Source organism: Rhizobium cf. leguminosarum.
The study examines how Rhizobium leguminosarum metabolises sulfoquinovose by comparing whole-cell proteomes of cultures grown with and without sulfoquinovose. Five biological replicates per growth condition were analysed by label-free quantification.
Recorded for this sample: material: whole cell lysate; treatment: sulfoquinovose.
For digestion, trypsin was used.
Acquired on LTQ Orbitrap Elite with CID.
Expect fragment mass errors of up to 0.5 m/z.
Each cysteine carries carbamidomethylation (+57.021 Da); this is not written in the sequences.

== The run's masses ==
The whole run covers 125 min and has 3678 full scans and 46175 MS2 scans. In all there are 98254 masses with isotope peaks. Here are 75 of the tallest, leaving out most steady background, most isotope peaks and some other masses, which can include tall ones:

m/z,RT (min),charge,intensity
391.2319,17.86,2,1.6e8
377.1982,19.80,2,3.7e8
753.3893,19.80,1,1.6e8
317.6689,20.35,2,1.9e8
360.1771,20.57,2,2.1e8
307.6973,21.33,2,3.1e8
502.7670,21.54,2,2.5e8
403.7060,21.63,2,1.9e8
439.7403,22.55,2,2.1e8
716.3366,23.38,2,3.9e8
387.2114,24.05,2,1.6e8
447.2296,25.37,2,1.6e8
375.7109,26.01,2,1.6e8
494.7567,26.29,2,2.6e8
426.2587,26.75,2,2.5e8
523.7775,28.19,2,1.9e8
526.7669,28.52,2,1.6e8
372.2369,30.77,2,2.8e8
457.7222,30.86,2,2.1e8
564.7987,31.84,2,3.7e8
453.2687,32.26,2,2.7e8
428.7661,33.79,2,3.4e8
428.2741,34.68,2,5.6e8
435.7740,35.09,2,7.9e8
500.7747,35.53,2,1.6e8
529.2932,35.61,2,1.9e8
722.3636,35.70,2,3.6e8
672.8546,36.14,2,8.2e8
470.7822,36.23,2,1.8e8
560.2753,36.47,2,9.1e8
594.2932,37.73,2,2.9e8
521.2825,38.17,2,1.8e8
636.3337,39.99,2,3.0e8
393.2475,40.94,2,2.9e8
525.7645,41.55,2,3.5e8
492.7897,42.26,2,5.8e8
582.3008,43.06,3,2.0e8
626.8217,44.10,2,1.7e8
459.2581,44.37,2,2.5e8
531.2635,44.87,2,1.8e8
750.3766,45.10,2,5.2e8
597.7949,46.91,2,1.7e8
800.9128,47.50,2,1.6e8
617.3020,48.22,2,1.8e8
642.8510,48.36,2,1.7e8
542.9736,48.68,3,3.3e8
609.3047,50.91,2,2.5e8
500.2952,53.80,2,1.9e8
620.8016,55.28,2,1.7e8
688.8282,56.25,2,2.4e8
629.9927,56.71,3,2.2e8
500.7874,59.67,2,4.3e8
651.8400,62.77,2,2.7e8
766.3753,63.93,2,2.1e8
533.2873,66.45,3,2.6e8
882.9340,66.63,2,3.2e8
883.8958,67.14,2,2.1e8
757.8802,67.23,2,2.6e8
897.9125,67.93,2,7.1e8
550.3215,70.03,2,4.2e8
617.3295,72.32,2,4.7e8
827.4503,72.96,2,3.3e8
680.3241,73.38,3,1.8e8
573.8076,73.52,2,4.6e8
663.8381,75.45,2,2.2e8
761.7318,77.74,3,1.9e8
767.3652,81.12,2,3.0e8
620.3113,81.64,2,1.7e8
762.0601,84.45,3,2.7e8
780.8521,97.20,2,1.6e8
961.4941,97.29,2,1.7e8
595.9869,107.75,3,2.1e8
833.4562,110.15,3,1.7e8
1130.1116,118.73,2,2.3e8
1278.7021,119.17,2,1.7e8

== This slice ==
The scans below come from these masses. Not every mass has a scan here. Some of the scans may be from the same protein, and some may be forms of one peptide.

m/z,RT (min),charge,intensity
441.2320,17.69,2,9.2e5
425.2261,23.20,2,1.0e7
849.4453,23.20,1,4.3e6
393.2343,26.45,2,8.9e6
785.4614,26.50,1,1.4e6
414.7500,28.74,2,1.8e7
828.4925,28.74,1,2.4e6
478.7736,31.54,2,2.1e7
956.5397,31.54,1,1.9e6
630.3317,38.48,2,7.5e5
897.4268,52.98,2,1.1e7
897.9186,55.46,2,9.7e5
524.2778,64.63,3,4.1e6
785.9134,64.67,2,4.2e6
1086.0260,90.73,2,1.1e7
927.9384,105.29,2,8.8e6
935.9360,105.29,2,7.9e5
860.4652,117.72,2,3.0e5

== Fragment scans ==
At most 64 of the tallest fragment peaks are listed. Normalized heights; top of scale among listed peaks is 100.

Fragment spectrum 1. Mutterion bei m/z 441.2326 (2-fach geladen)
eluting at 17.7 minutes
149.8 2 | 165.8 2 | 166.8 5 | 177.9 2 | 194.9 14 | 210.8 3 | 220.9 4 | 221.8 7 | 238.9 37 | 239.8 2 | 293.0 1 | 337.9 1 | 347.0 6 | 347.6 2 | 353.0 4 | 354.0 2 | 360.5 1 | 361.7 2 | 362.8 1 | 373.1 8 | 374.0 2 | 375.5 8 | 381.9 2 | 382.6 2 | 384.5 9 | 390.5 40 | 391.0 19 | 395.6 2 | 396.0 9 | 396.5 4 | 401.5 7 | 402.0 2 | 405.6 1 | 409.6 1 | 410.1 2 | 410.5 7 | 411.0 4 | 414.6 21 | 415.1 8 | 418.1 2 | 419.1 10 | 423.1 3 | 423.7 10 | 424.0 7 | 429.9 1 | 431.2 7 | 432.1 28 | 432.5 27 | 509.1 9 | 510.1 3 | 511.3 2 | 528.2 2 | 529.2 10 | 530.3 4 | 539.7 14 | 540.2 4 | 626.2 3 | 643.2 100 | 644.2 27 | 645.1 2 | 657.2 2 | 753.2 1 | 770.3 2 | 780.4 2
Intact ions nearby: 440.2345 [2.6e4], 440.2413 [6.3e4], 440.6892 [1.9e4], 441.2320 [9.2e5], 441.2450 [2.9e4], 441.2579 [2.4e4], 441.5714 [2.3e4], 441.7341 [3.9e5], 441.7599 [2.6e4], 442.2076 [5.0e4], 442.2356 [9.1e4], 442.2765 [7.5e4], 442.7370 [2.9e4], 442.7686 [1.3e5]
Explained peaks: [(373.1, "y4"), (529.2, "y5 +R"), (643.2, "y6 +N"), (390.5, "y7 2+ +H"), (238.9, "b2 +TH"), (353.0, "b3 +N"), (509.1, "b4 +R"), (626.2, "y6-NH3"), (220.9, "b2-H2O"), (432.1, "precursor-H2O 2+"), (374.0, "y4 M+1"), (510.1, "b4 M+1"), (530.3, "y5 M+1"), (644.2, "y6 M+1")]
Best match: THNRPSGL, 99%
From: Transketolase (tkt, A0A7Y2W4B6, Rhizobium laguerreae)

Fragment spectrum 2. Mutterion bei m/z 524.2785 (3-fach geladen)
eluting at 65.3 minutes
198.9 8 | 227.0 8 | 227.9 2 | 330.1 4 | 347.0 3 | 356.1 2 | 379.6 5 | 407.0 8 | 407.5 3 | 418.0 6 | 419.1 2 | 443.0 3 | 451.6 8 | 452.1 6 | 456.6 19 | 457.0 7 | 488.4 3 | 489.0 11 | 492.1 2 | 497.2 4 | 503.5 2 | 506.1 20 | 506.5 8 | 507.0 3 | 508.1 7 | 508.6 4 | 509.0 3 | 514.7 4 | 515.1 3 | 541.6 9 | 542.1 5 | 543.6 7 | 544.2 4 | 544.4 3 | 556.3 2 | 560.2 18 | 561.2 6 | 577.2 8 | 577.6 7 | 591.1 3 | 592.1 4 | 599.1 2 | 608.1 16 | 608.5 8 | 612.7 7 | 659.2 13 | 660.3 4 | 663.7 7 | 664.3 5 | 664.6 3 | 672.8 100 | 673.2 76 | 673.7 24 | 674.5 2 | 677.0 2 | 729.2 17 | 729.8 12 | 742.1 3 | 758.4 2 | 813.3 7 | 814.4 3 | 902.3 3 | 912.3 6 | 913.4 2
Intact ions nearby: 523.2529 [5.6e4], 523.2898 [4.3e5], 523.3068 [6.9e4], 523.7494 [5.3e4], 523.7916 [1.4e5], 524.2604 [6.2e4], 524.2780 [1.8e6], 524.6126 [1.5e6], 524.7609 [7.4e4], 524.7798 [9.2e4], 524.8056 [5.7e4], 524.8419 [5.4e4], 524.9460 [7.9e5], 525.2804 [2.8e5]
Explained peaks: [(347.0, "y3 +EAK"), (418.0, "y4 +A"), (489.0, "y5 +A"), (560.2, "y6 +A"), (659.2, "y7 +V"), (758.4, "y8 +V"), (742.1, "b7"), (813.3, "b8 +A"), (912.3, "b9 +V"), (456.6, "b9 2+"), (506.1, "b10 2+ +V"), (541.6, "b11 2+ +A"), (419.1, "y4 M+1"), (561.2, "y6 M+1"), (660.3, "y7 M+1"), (814.4, "b8 M+1"), (913.4, "b9 M+1")]
Best match: HFGITADAVVAAAEAK, 99%
From: Transketolase (tkt, A0A7Y2W4B6, Rhizobium laguerreae)

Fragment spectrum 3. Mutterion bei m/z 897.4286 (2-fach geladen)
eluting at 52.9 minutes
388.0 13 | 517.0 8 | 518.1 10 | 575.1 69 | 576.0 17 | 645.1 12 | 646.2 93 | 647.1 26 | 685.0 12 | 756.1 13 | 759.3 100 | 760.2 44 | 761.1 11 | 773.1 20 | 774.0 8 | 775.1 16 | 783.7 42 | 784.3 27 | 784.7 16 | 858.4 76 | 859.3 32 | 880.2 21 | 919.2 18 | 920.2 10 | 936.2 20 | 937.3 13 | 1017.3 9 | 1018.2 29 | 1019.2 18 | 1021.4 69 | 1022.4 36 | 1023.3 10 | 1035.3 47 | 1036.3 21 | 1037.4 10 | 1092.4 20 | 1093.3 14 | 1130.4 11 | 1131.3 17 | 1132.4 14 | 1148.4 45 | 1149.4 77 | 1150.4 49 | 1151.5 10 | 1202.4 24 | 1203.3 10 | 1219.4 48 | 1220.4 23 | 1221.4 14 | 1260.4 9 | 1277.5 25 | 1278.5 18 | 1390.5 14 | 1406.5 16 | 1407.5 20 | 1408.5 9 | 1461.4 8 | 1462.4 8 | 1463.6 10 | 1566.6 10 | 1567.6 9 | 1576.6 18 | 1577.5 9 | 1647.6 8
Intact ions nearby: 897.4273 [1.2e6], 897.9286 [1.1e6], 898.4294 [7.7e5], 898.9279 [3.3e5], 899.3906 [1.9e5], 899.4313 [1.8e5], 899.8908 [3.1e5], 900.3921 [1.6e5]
Explained peaks: [(518.1, "y5"), (575.1, "y6 +G"), (646.2, "y7 +A"), (759.3, "y8 +L"), (858.4, "y9 +V"), (1021.4, "y10 +Y"), (1092.4, "y11 +A"), (1149.4, "y12 +G"), (1277.5, "y13 +Q"), (1406.5, "y14 +E"), (1566.6, "y15 +C"), (783.7, "y15 2+"), (388.0, "b3 +NLC"), (517.0, "b4 +E"), (645.1, "b5 +Q"), (773.1, "b7 +GA"), (936.2, "b8 +Y"), (1035.3, "b9 +V"), (1148.4, "b10 +L"), (1219.4, "b11 +A"), (1390.5, "b13 +GN"), (1461.4, "b14 +A"), (1576.6, "b15 +D"), (1647.6, "b16 +A"), (1260.4, "y13-NH3"), (685.0, "b6-NH3"), (756.1, "b7-NH3"), (919.2, "b8-NH3"), (1017.3, "b9-H2O"), (1018.2, "b9-NH3"), (1130.4, "b10-H2O"), (1131.3, "b10-NH3"), (1202.4, "b11-NH3"), (576.0, "y6 M+1"), (647.1, "y7 M+1"), (760.2, "y8 M+1"), (774.0, "b7 M+1"), (859.3, "y9 M+1"), (920.2, "b8-NH3 M+1"), (937.3, "b8 M+1"), (1019.2, "b9-NH3 M+1"), (1022.4, "y10 M+1"), (1036.3, "b9 M+1"), (1093.3, "y11 M+1"), (1150.4, "y12 M+1"), (1203.3, "b11-NH3 M+1"), (1220.4, "b11 M+1"), (1278.5, "y13 M+1"), (1462.4, "b14 M+1"), (1567.6, "y15 M+1"), (1577.5, "b15 M+1")]
Best match: NLCEQGAYVLAGNADAK, 99%
From: Transketolase (tkt, A0A7Y2W4B6, Rhizobium laguerreae)

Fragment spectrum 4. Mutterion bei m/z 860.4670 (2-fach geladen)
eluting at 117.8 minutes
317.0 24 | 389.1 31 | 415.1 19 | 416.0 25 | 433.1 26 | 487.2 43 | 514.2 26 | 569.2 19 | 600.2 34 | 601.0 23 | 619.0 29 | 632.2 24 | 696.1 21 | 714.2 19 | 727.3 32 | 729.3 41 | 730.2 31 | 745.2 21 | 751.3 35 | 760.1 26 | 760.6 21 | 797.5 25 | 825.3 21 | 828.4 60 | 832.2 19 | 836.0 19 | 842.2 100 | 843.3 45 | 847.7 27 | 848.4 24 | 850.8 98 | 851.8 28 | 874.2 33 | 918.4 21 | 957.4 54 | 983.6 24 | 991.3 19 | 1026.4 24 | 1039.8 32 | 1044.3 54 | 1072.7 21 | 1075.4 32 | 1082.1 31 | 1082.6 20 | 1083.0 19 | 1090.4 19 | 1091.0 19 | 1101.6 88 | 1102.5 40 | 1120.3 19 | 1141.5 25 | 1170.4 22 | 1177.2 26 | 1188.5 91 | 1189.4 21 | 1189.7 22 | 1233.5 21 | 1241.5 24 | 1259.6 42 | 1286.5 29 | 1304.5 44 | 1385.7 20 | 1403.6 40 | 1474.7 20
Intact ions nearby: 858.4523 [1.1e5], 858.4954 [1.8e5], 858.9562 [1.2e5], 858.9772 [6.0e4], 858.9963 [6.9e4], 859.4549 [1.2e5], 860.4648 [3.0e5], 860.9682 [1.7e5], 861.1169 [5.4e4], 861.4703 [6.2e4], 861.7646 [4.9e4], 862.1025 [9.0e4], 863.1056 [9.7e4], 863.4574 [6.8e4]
Explained peaks: [(317.0, "y3 +AAR"), (416.0, "y4 +V"), (487.2, "y5 +A"), (600.2, "y6 +I"), (729.3, "y7 +E"), (828.4, "y8 +V"), (415.1, "y8 2+"), (957.4, "y9 +E"), (1044.3, "y10 +S"), (1101.6, "y11 +G"), (1188.5, "y12 +S"), (1259.6, "y13 +A"), (760.6, "y15 2+ +IF"), (991.3, "b10"), (1120.3, "b11 +E"), (1233.5, "b12 +I"), (1304.5, "b13 +A"), (1403.6, "b14 +V"), (1474.7, "b15 +A"), (1026.4, "y10-H2O"), (1241.5, "y13-H2O"), (514.2, "b5-H2O"), (745.2, "b8-H2O"), (1286.5, "b13-H2O"), (433.1, "a4"), (1102.5, "y11 M+1"), (1189.4, "y12 M+1")]
Best match: VTIFASGSEVEIAVAAR, 99%
From: Transketolase (tkt, A0A7Y2W4B6, Rhizobium laguerreae)

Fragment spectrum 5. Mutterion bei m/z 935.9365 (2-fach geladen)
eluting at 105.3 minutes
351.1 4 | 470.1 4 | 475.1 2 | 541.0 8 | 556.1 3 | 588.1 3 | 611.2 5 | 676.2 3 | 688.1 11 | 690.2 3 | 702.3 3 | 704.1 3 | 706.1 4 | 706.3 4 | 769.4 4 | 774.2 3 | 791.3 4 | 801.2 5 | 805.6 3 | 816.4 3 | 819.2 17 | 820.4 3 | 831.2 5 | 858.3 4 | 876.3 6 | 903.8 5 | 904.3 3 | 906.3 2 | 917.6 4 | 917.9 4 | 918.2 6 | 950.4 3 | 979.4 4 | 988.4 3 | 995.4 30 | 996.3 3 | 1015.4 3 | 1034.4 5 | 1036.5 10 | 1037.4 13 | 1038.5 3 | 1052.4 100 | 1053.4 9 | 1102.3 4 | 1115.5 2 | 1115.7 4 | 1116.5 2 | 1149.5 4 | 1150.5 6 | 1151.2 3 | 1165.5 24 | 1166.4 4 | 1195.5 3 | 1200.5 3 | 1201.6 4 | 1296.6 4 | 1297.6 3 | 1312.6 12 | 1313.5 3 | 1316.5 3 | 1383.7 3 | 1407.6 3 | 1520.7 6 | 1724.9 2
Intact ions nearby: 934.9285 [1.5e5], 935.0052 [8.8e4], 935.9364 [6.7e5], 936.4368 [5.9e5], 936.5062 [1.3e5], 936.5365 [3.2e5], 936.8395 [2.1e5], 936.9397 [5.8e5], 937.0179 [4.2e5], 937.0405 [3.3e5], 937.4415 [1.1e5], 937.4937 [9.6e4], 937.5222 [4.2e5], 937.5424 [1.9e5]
Explained peaks: [(351.1, "y3 +GM[Oxidation]K"), (611.2, "y5 +FI"), (769.4, "y7 +GT"), (995.4, "y9 +PE"), (1052.4, "y10 +G"), (1165.5, "y11 +I"), (1312.6, "y12 +F"), (1383.7, "y13 +A"), (706.1, "b6"), (819.2, "b7 +I"), (876.3, "b8 +G"), (1102.3, "b10 +PE"), (1407.6, "b13 +GTF"), (1520.7, "b14 +I"), (1034.4, "y10-H2O"), (470.1, "b4-H2O"), (541.0, "b5-H2O"), (688.1, "b6-H2O"), (801.2, "b7-H2O"), (858.3, "b8-H2O"), (791.3, "a7"), (996.3, "y9 M+1"), (1053.4, "y10 M+1"), (1166.4, "y11 M+1"), (1313.5, "y12 M+1")]
Best match: EGWDAFIGPEGTFIGM[Oxidation]K, 99%
From: Transketolase (tkt, A0A7Y2W4B6, Rhizobium laguerreae)

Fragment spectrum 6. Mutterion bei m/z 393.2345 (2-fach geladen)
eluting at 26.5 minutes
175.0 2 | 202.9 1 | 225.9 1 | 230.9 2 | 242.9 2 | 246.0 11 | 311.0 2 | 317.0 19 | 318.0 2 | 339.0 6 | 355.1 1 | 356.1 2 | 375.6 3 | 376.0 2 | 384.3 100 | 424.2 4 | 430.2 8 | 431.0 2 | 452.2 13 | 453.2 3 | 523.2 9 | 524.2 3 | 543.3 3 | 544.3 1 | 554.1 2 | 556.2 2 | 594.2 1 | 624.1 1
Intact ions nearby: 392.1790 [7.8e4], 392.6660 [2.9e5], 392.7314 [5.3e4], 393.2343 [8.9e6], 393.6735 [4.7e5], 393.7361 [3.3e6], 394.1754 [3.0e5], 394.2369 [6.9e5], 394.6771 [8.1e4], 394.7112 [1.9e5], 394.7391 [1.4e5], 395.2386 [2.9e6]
Explained peaks: [(175.0, "y1 +R"), (246.0, "y2 +A"), (317.0, "y3 +A"), (430.2, "y4 +L"), (543.3, "y5 +L"), (356.1, "b3 +QNL"), (339.0, "b3-NH3"), (452.2, "b4-NH3"), (523.2, "b5-NH3"), (384.3, "precursor-H2O 2+"), (431.0, "y4 M+1"), (453.2, "b4-NH3 M+1"), (524.2, "b5-NH3 M+1"), (544.3, "y5 M+1")]
Best match: QNLLAAR, 98%
From: Transketolase (tkt, A0A7Y2W4B6, Rhizobium laguerreae)

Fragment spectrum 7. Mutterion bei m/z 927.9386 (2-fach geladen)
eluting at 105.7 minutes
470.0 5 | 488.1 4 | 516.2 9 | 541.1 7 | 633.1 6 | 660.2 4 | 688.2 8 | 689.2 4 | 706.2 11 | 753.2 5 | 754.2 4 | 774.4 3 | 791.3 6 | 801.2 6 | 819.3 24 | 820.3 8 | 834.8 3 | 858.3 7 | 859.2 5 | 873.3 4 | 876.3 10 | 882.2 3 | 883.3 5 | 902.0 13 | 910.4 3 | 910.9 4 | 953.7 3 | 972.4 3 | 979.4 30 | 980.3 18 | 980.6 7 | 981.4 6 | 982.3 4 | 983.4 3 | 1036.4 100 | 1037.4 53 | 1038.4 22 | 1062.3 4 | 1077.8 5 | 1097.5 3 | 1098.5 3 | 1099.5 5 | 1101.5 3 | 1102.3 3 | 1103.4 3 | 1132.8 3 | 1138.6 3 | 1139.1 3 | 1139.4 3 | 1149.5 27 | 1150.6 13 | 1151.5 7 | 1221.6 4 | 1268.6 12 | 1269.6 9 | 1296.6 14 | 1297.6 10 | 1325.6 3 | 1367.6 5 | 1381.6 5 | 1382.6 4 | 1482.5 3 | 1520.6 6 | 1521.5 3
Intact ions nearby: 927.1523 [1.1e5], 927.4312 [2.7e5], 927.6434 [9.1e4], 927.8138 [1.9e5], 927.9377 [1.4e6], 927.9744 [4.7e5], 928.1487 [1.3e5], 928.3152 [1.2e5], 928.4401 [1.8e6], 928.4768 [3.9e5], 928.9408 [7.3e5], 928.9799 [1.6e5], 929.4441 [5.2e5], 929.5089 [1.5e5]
Compared with scan 5, the neutral mass is about 16.00 Da lighter. Shared peaks include scan 5's b6, b7, b8 and b14. Moved by the same mass: scan 5's y7 to 753.2, y9 to 979.4, y10 to 1036.4, y11 to 1149.5, y12 to 1296.6.
Explained peaks: [(753.2, "y7"), (979.4, "y9 +PE"), (1036.4, "y10 +G"), (1149.5, "y11 +I"), (1296.6, "y12 +F"), (1367.6, "y13 +A"), (488.1, "b4"), (706.2, "b6 +AF"), (819.3, "b7 +I"), (876.3, "b8 +G"), (1520.6, "b14"), (470.0, "b4-H2O"), (541.1, "b5-H2O"), (688.2, "b6-H2O"), (801.2, "b7-H2O"), (858.3, "b8-H2O"), (791.3, "a7"), (820.3, "b7 M+1"), (980.3, "y9 M+1"), (1037.4, "y10 M+1"), (1150.6, "y11 M+1"), (1297.6, "y12 M+1"), (1521.5, "b14 M+1")]
Best match: EGWDAFIGPEGTFIGMK, 99%
From: Transketolase (tkt, A0A7Y2W4B6, Rhizobium laguerreae)

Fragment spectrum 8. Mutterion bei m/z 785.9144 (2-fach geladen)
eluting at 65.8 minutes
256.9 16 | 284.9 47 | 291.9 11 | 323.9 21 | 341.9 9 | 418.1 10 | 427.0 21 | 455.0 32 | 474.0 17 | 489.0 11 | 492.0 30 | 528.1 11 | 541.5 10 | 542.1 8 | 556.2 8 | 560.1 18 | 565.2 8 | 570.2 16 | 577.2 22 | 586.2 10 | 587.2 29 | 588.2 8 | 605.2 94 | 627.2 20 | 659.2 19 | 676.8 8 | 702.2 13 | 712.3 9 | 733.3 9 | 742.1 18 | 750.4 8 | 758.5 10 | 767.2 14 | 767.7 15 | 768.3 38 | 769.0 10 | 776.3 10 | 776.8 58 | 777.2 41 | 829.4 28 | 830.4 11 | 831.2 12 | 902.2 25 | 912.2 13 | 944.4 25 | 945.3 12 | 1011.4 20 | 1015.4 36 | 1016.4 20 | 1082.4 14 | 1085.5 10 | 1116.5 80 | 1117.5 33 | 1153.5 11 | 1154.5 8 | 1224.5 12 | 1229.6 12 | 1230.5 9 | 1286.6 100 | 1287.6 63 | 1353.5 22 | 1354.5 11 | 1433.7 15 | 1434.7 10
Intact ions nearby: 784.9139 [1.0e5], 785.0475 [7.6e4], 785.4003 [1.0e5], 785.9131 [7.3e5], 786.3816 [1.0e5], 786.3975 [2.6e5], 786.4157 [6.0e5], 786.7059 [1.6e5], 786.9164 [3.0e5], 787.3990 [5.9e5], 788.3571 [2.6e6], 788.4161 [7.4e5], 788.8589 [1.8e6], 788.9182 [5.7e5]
The same neutral mass as scan 2, at another charge. Recurring here: that scan's b7, b9, y4, y5, y6 and y7.
Explained peaks: [(418.1, "y4"), (489.0, "y5 +A"), (560.1, "y6 +A"), (659.2, "y7 +V"), (829.4, "y9 +AV"), (944.4, "y10 +D"), (1015.4, "y11 +A"), (1116.5, "y12 +T"), (1229.6, "y13 +I"), (1286.6, "y14 +G"), (1433.7, "y15 +F"), (284.9, "b2 +HF"), (341.9, "b3 +G"), (455.0, "b4 +I"), (556.2, "b5 +T"), (627.2, "b6 +A"), (742.1, "b7 +D"), (912.2, "b9 +AV"), (1011.4, "b10 +V"), (1082.4, "b11 +A"), (1153.5, "b12 +A"), (1224.5, "b13 +A"), (1353.5, "b14 +E"), (542.1, "y6-H2O"), (323.9, "b3-H2O"), (256.9, "a2"), (427.0, "a4"), (528.1, "a5"), (776.8, "precursor-H2O 2+"), (830.4, "y9 M+1"), (945.3, "y10 M+1"), (1016.4, "y11 M+1"), (1117.5, "y12 M+1"), (1154.5, "b12 M+1"), (1230.5, "y13 M+1"), (1287.6, "y14 M+1"), (1354.5, "b14 M+1"), (1434.7, "y15 M+1")]
Best match: HFGITADAVVAAAEAK, 99%
From: Transketolase (tkt, A0A7Y2W4B6, Rhizobium laguerreae)

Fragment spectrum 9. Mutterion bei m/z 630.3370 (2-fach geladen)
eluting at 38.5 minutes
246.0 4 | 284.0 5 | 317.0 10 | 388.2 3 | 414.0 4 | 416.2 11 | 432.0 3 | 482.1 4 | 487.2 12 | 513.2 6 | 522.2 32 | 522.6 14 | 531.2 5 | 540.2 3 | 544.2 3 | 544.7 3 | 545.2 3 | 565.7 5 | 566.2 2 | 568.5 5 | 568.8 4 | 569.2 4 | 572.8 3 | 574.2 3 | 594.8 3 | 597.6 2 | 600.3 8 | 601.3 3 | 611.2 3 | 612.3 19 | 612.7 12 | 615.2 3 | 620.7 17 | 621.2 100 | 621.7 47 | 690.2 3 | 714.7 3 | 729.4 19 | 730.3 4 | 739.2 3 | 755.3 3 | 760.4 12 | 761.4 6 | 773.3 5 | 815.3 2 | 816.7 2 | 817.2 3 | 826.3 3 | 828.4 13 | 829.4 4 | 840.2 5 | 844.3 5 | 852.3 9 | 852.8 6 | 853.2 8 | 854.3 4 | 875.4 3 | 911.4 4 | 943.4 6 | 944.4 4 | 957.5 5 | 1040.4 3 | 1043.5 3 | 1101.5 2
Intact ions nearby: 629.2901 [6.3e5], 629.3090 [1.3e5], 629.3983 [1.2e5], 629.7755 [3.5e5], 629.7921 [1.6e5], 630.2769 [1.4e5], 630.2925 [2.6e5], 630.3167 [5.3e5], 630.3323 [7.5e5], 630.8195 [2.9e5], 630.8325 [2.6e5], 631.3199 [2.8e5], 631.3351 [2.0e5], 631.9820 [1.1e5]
Relative to scan 4, the neutral mass is about 460.26 Da lighter. The peaks in common include scan 4's y3, y4, y5, y6, y7, y8, y9 and y11. Shifted by that mass: scan 4's b10 to 531.2 (b6 here), b12 to 773.3 (b8 here), b13 to 844.3 (b9 here), b14 to 943.4 (b10 here).
Explained peaks: [(246.0, "y2 +AR"), (317.0, "y3 +A"), (416.2, "y4 +V"), (487.2, "y5 +A"), (600.3, "y6 +I"), (729.4, "y7 +E"), (828.4, "y8 +V"), (957.5, "y9 +E"), (522.6, "y10 2+ +S"), (1101.5, "y11 +G"), (594.8, "y12 2+ +S"), (432.0, "b5"), (531.2, "b6 +V"), (773.3, "b8 +EI"), (844.3, "b9 +A"), (943.4, "b10 +V"), (414.0, "b5-H2O"), (513.2, "b6-H2O"), (755.3, "b8-H2O"), (826.3, "b9-H2O"), (621.2, "precursor-H2O 2+"), (601.3, "y6 M+1"), (730.3, "y7 M+1"), (829.4, "y8 M+1"), (944.4, "b10 M+1")]
Best match: ASGSEVEIAVAAR, 90%
From: Transketolase (tkt, A0A7Y2W4B6, Rhizobium laguerreae)

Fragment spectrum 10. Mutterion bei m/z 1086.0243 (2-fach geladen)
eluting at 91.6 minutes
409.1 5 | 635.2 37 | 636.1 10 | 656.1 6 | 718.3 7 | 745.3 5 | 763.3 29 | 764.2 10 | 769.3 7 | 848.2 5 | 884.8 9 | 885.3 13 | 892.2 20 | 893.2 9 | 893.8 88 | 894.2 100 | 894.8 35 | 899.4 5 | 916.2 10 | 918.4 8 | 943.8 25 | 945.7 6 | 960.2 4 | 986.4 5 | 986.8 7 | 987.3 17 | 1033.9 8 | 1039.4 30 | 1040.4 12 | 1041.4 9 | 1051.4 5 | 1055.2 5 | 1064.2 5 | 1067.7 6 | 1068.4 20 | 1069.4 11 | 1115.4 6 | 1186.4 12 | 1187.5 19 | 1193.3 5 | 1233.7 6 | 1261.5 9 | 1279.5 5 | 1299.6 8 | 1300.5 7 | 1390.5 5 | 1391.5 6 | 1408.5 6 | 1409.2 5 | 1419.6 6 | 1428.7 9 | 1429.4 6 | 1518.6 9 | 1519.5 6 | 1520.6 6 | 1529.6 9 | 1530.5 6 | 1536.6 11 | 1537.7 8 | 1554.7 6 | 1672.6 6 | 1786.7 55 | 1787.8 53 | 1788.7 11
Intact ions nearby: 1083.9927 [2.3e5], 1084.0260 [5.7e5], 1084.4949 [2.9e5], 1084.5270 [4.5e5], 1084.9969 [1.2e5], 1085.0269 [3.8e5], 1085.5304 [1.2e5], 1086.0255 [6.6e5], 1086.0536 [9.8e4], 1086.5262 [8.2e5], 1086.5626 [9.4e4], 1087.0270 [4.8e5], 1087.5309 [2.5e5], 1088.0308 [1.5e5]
Explained peaks: [(409.1, "y3 +AYR"), (635.2, "y5 +PE"), (763.3, "y6 +Q"), (892.2, "y7 +E"), (1039.4, "y8 +F"), (1186.4, "y9 +F"), (1299.6, "y10 +L"), (1428.7, "y11 +E"), (1529.6, "y12 +T"), (1786.7, "y14 +PC"), (894.2, "y14 2+"), (943.8, "y15 2+ +V"), (987.3, "y16 2+ +S"), (1279.5, "b11"), (1408.5, "b12 +E"), (1536.6, "b13 +Q"), (745.3, "y6-H2O"), (1672.6, "y13-NH3"), (884.8, "y14-H2O 2+"), (1115.4, "b10-NH3"), (1261.5, "b11-H2O"), (1390.5, "b12-H2O"), (1518.6, "b13-H2O"), (636.1, "y5 M+1"), (764.2, "y6 M+1"), (893.2, "y7 M+1"), (1040.4, "y8 M+1"), (1300.5, "y10 M+1"), (1530.5, "y12 M+1"), (1537.7, "b13 M+1"), (1787.8, "y14 M+1")]
Best match: VVSVPCTELFFEQPEAYR, 99%
From: Transketolase (tkt, A0A7Y2W4B6, Rhizobium laguerreae)

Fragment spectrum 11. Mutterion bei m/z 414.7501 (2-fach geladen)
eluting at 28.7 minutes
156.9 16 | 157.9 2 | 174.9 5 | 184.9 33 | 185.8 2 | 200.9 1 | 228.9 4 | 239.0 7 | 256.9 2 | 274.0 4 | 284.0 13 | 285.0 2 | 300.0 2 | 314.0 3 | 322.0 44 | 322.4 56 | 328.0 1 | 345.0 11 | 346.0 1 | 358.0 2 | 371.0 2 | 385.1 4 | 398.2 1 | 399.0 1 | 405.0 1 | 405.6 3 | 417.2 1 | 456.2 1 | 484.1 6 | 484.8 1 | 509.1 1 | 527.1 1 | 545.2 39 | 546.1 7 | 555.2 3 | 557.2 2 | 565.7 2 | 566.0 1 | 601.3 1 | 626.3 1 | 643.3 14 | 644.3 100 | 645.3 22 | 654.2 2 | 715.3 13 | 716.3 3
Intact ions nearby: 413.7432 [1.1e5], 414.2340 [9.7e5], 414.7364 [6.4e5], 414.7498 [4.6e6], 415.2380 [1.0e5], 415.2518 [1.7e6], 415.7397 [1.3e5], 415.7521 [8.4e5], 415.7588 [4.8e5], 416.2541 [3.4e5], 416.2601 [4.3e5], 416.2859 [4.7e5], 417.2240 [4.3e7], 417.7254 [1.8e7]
Explained peaks: [(174.9, "y1 +R"), (274.0, "y2 +V"), (345.0, "y3 +A"), (545.2, "y5 +EA"), (644.3, "y6 +V"), (322.4, "y6 2+"), (715.3, "y7 +A"), (358.0, "y7 2+"), (184.9, "b2 +IA"), (284.0, "b3 +V"), (484.1, "b5 +EA"), (555.2, "b6 +A"), (654.2, "b7 +V"), (385.1, "a4"), (156.9, "y1-H2O or a2"), (405.6, "precursor-H2O 2+"), (546.1, "y5 M+1"), (645.3, "y6 M+1"), (716.3, "y7 M+1")]
Best match: IAVEAAVR, 99%
From: Transketolase (tkt, A0A7Y2W4B6, Rhizobium laguerreae)

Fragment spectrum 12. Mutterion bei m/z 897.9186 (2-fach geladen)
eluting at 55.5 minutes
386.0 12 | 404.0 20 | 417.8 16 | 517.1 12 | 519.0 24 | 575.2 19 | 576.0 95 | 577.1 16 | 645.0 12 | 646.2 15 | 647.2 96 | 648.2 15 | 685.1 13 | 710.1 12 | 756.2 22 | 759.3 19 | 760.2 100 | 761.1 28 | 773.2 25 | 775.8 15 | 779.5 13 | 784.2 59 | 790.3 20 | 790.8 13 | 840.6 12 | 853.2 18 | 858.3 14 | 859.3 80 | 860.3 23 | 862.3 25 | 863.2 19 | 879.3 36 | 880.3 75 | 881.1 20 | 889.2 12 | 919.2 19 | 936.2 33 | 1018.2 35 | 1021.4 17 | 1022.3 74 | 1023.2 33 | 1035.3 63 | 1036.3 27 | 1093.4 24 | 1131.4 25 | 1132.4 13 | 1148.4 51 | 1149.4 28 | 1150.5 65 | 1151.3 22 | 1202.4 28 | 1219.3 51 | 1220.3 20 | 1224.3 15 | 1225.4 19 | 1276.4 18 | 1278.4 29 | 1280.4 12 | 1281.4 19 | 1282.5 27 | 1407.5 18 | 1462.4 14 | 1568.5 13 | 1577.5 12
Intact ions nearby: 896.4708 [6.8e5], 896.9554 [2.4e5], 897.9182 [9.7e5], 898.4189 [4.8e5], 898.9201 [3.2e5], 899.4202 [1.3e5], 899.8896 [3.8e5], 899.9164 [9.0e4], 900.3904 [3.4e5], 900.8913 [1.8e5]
Compared with scan 3, the neutral mass is about 0.98 Da heavier. Shared peaks include that scan's b4, b5, b7, b8, b9, b10 and b11.
Explained peaks: [(404.0, "y4"), (519.0, "y5 +N[Deamidated]"), (576.0, "y6 +G"), (647.2, "y7 +A"), (760.2, "y8 +L"), (859.3, "y9 +V"), (1022.3, "y10 +Y"), (1093.4, "y11 +A"), (1150.5, "y12 +G"), (1278.4, "y13 +Q"), (1407.5, "y14 +E"), (784.2, "y15 2+ +C"), (517.1, "b4"), (645.0, "b5 +Q"), (773.2, "b7 +GA"), (936.2, "b8 +Y"), (1035.3, "b9 +V"), (1148.4, "b10 +L"), (1219.3, "b11 +A"), (1276.4, "b12 +G"), (1462.4, "b14 +N[Deamidated]A"), (1577.5, "b15 +D"), (386.0, "y4-H2O"), (685.1, "b6-NH3"), (756.2, "b7-NH3"), (919.2, "b8-NH3"), (1018.2, "b9-NH3"), (1131.4, "b10-NH3"), (1202.4, "b11-NH3"), (577.1, "y6 M+1"), (648.2, "y7 M+1"), (761.1, "y8 M+1"), (860.3, "y9 M+1"), (1023.2, "y10 M+1"), (1036.3, "b9 M+1"), (1149.4, "b10 M+1"), (1151.3, "y12 M+1"), (1220.3, "b11 M+1")]
Best match: NLCEQGAYVLAGN[Deamidated]ADAK, 95%
From: Transketolase (tkt, A0A7Y2W4B6, Rhizobium laguerreae)

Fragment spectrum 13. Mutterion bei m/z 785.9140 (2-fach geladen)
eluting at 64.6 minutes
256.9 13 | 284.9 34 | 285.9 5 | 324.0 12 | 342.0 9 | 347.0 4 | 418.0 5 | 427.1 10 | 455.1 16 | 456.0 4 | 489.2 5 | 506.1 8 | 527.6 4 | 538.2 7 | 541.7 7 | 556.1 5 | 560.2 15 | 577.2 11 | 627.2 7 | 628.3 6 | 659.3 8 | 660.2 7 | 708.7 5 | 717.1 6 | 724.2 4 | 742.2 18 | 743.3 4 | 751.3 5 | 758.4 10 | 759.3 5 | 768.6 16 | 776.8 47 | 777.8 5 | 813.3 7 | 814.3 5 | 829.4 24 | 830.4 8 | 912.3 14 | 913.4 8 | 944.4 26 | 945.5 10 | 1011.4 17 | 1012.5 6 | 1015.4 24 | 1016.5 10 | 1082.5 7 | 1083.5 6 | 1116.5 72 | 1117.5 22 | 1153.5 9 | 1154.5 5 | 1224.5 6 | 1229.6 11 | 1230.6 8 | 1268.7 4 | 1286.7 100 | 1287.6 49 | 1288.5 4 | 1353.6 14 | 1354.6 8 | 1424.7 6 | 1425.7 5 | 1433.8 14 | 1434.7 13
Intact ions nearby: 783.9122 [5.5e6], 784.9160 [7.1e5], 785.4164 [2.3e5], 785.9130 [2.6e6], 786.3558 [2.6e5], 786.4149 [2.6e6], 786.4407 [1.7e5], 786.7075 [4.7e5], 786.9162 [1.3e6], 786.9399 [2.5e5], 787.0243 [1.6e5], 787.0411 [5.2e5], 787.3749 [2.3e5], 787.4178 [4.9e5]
Same neutral mass as scan 2, in a different charge state. The peaks in common include that scan's b9, b11 2+, y3, y4, y5, y6, y7 and y8.
Explained peaks: [(347.0, "y3 +EAK"), (418.0, "y4 +A"), (489.2, "y5 +A"), (560.2, "y6 +A"), (659.3, "y7 +V"), (758.4, "y8 +V"), (829.4, "y9 +A"), (944.4, "y10 +D"), (1015.4, "y11 +A"), (1116.5, "y12 +T"), (1229.6, "y13 +I"), (1286.7, "y14 +G"), (1433.8, "y15 +F"), (284.9, "b2 +HF"), (342.0, "b3 +G"), (455.1, "b4 +I"), (556.1, "b5 +T"), (627.2, "b6 +A"), (742.2, "b7 +D"), (813.3, "b8 +A"), (912.3, "b9 +V"), (1011.4, "b10 +V"), (1082.5, "b11 +A"), (541.7, "b11 2+"), (1153.5, "b12 +A"), (577.2, "b12 2+"), (1224.5, "b13 +A"), (1353.6, "b14 +E"), (1424.7, "b15 +A"), (1268.7, "y14-H2O"), (324.0, "b3-H2O"), (538.2, "b5-H2O"), (724.2, "b7-H2O"), (256.9, "a2"), (427.1, "a4"), (776.8, "precursor-H2O 2+"), (456.0, "b4 M+1"), (743.3, "b7 M+1"), (759.3, "y8 M+1"), (830.4, "y9 M+1"), (913.4, "b9 M+1"), (945.5, "y10 M+1"), (1012.5, "b10 M+1"), (1016.5, "y11 M+1"), (1083.5, "b11 M+1"), (1117.5, "y12 M+1"), (1154.5, "b12 M+1"), (1230.6, "y13 M+1"), (1287.6, "y14 M+1"), (1354.6, "b14 M+1"), (1425.7, "b15 M+1"), (1434.7, "y15 M+1")]
Best match: HFGITADAVVAAAEAK, 99%
From: Transketolase (tkt, A0A7Y2W4B6, Rhizobium laguerreae)

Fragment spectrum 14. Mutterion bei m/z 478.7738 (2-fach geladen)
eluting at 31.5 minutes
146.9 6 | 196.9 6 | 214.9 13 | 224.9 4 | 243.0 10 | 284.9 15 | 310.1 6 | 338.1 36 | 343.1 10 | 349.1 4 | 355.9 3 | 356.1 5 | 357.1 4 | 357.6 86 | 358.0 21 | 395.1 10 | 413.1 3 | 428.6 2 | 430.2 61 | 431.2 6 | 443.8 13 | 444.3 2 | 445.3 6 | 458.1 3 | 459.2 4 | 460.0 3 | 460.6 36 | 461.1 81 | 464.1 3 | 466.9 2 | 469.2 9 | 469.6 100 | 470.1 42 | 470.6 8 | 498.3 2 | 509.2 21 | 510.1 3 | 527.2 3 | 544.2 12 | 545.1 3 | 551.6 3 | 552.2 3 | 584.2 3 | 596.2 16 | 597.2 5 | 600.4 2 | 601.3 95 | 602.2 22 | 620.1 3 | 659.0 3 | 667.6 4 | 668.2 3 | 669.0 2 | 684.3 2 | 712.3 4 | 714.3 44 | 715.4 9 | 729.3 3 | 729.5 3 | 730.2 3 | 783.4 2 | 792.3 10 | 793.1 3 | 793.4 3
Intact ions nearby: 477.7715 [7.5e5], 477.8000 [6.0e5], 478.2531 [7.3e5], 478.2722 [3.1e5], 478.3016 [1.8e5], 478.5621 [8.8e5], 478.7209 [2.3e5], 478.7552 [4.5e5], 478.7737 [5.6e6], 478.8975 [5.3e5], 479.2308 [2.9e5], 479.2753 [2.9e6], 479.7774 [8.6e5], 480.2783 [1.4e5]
Explained peaks: [(343.1, "y3 +PVK"), (430.2, "y4 +S"), (544.2, "y5 +N"), (601.3, "y6 +G"), (714.3, "y7 +L"), (357.6, "y7 2+"), (243.0, "b2 +EI"), (356.1, "b3 +L"), (584.2, "y6-NH3"), (338.1, "b3-H2O"), (395.1, "b4-H2O"), (509.2, "b5-H2O"), (596.2, "b6-H2O"), (792.3, "b8-H2O"), (214.9, "a2"), (469.6, "precursor-H2O 2+"), (431.2, "y4 M+1"), (545.1, "y5 M+1"), (602.2, "y6 M+1"), (715.4, "y7 M+1")]
Best match: EILGNSPVK, 99%
From: Transketolase (tkt, A0A7Y2W4B6, Rhizobium laguerreae)

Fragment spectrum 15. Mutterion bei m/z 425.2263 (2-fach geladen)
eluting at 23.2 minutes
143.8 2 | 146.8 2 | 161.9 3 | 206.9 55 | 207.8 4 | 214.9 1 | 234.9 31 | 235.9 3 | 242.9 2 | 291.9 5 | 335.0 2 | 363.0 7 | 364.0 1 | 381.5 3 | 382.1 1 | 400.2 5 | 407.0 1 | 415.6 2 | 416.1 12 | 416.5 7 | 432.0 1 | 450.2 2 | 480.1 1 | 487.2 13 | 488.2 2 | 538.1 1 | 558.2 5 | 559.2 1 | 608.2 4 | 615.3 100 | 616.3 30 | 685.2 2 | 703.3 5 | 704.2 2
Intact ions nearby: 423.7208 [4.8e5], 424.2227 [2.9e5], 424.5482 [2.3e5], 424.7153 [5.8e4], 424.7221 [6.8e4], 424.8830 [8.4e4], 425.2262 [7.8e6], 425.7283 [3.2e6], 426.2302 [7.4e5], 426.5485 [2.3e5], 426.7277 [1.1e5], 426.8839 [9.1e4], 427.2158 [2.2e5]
Explained peaks: [(400.2, "y4"), (487.2, "y5 +S"), (558.2, "y6 +A"), (615.3, "y7 +G"), (381.5, "y8 2+ +F"), (234.9, "b2 +SF"), (291.9, "b3 +G"), (363.0, "b4 +A"), (703.3, "b8"), (206.9, "a2"), (335.0, "a4"), (416.1, "precursor-H2O 2+"), (364.0, "b4 M+1"), (488.2, "y5 M+1"), (559.2, "y6 M+1"), (616.3, "y7 M+1"), (704.2, "b8 M+1")]
Best match: SFGASGPVK, 99%
From: Transketolase (tkt, A0A7Y2W4B6, Rhizobium laguerreae)

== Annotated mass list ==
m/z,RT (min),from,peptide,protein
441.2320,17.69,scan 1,THNRPSGL,tkt
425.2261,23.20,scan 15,SFGASGPVK,tkt
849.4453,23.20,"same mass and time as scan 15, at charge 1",SFGASGPVK,tkt
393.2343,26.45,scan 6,QNLLAAR,tkt
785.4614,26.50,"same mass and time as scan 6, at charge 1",QNLLAAR,tkt
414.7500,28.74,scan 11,IAVEAAVR,tkt
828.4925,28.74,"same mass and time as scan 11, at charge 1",IAVEAAVR,tkt
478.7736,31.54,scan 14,EILGNSPVK,tkt
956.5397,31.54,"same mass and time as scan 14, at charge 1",EILGNSPVK,tkt
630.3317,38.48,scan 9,ASGSEVEIAVAAR,tkt
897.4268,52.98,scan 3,NLCEQGAYVLAGNADAK,tkt
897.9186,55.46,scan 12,NLCEQGAYVLAGN[Deamidated]ADAK,tkt
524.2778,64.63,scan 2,HFGITADAVVAAAEAK,tkt
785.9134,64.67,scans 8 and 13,HFGITADAVVAAAEAK,tkt
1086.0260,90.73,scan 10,VVSVPCTELFFEQPEAYR,tkt
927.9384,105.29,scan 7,EGWDAFIGPEGTFIGMK,tkt
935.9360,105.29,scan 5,EGWDAFIGPEGTFIGM[Oxidation]K,tkt
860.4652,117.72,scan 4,VTIFASGSEVEIAVAAR,tkt

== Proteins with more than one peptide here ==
- Scans 1, 2, 3, 4, 5, 6, 7, 8, 9, 10, 11, 12, 13, 14 and 15: 11 peptides of Transketolase (tkt, A0A7Y2W4B6, Rhizobium laguerreae). These scans cover residues 505-512, 517-523, 530-563, 575-592, 594-636 and 641-656 of its 657 residues.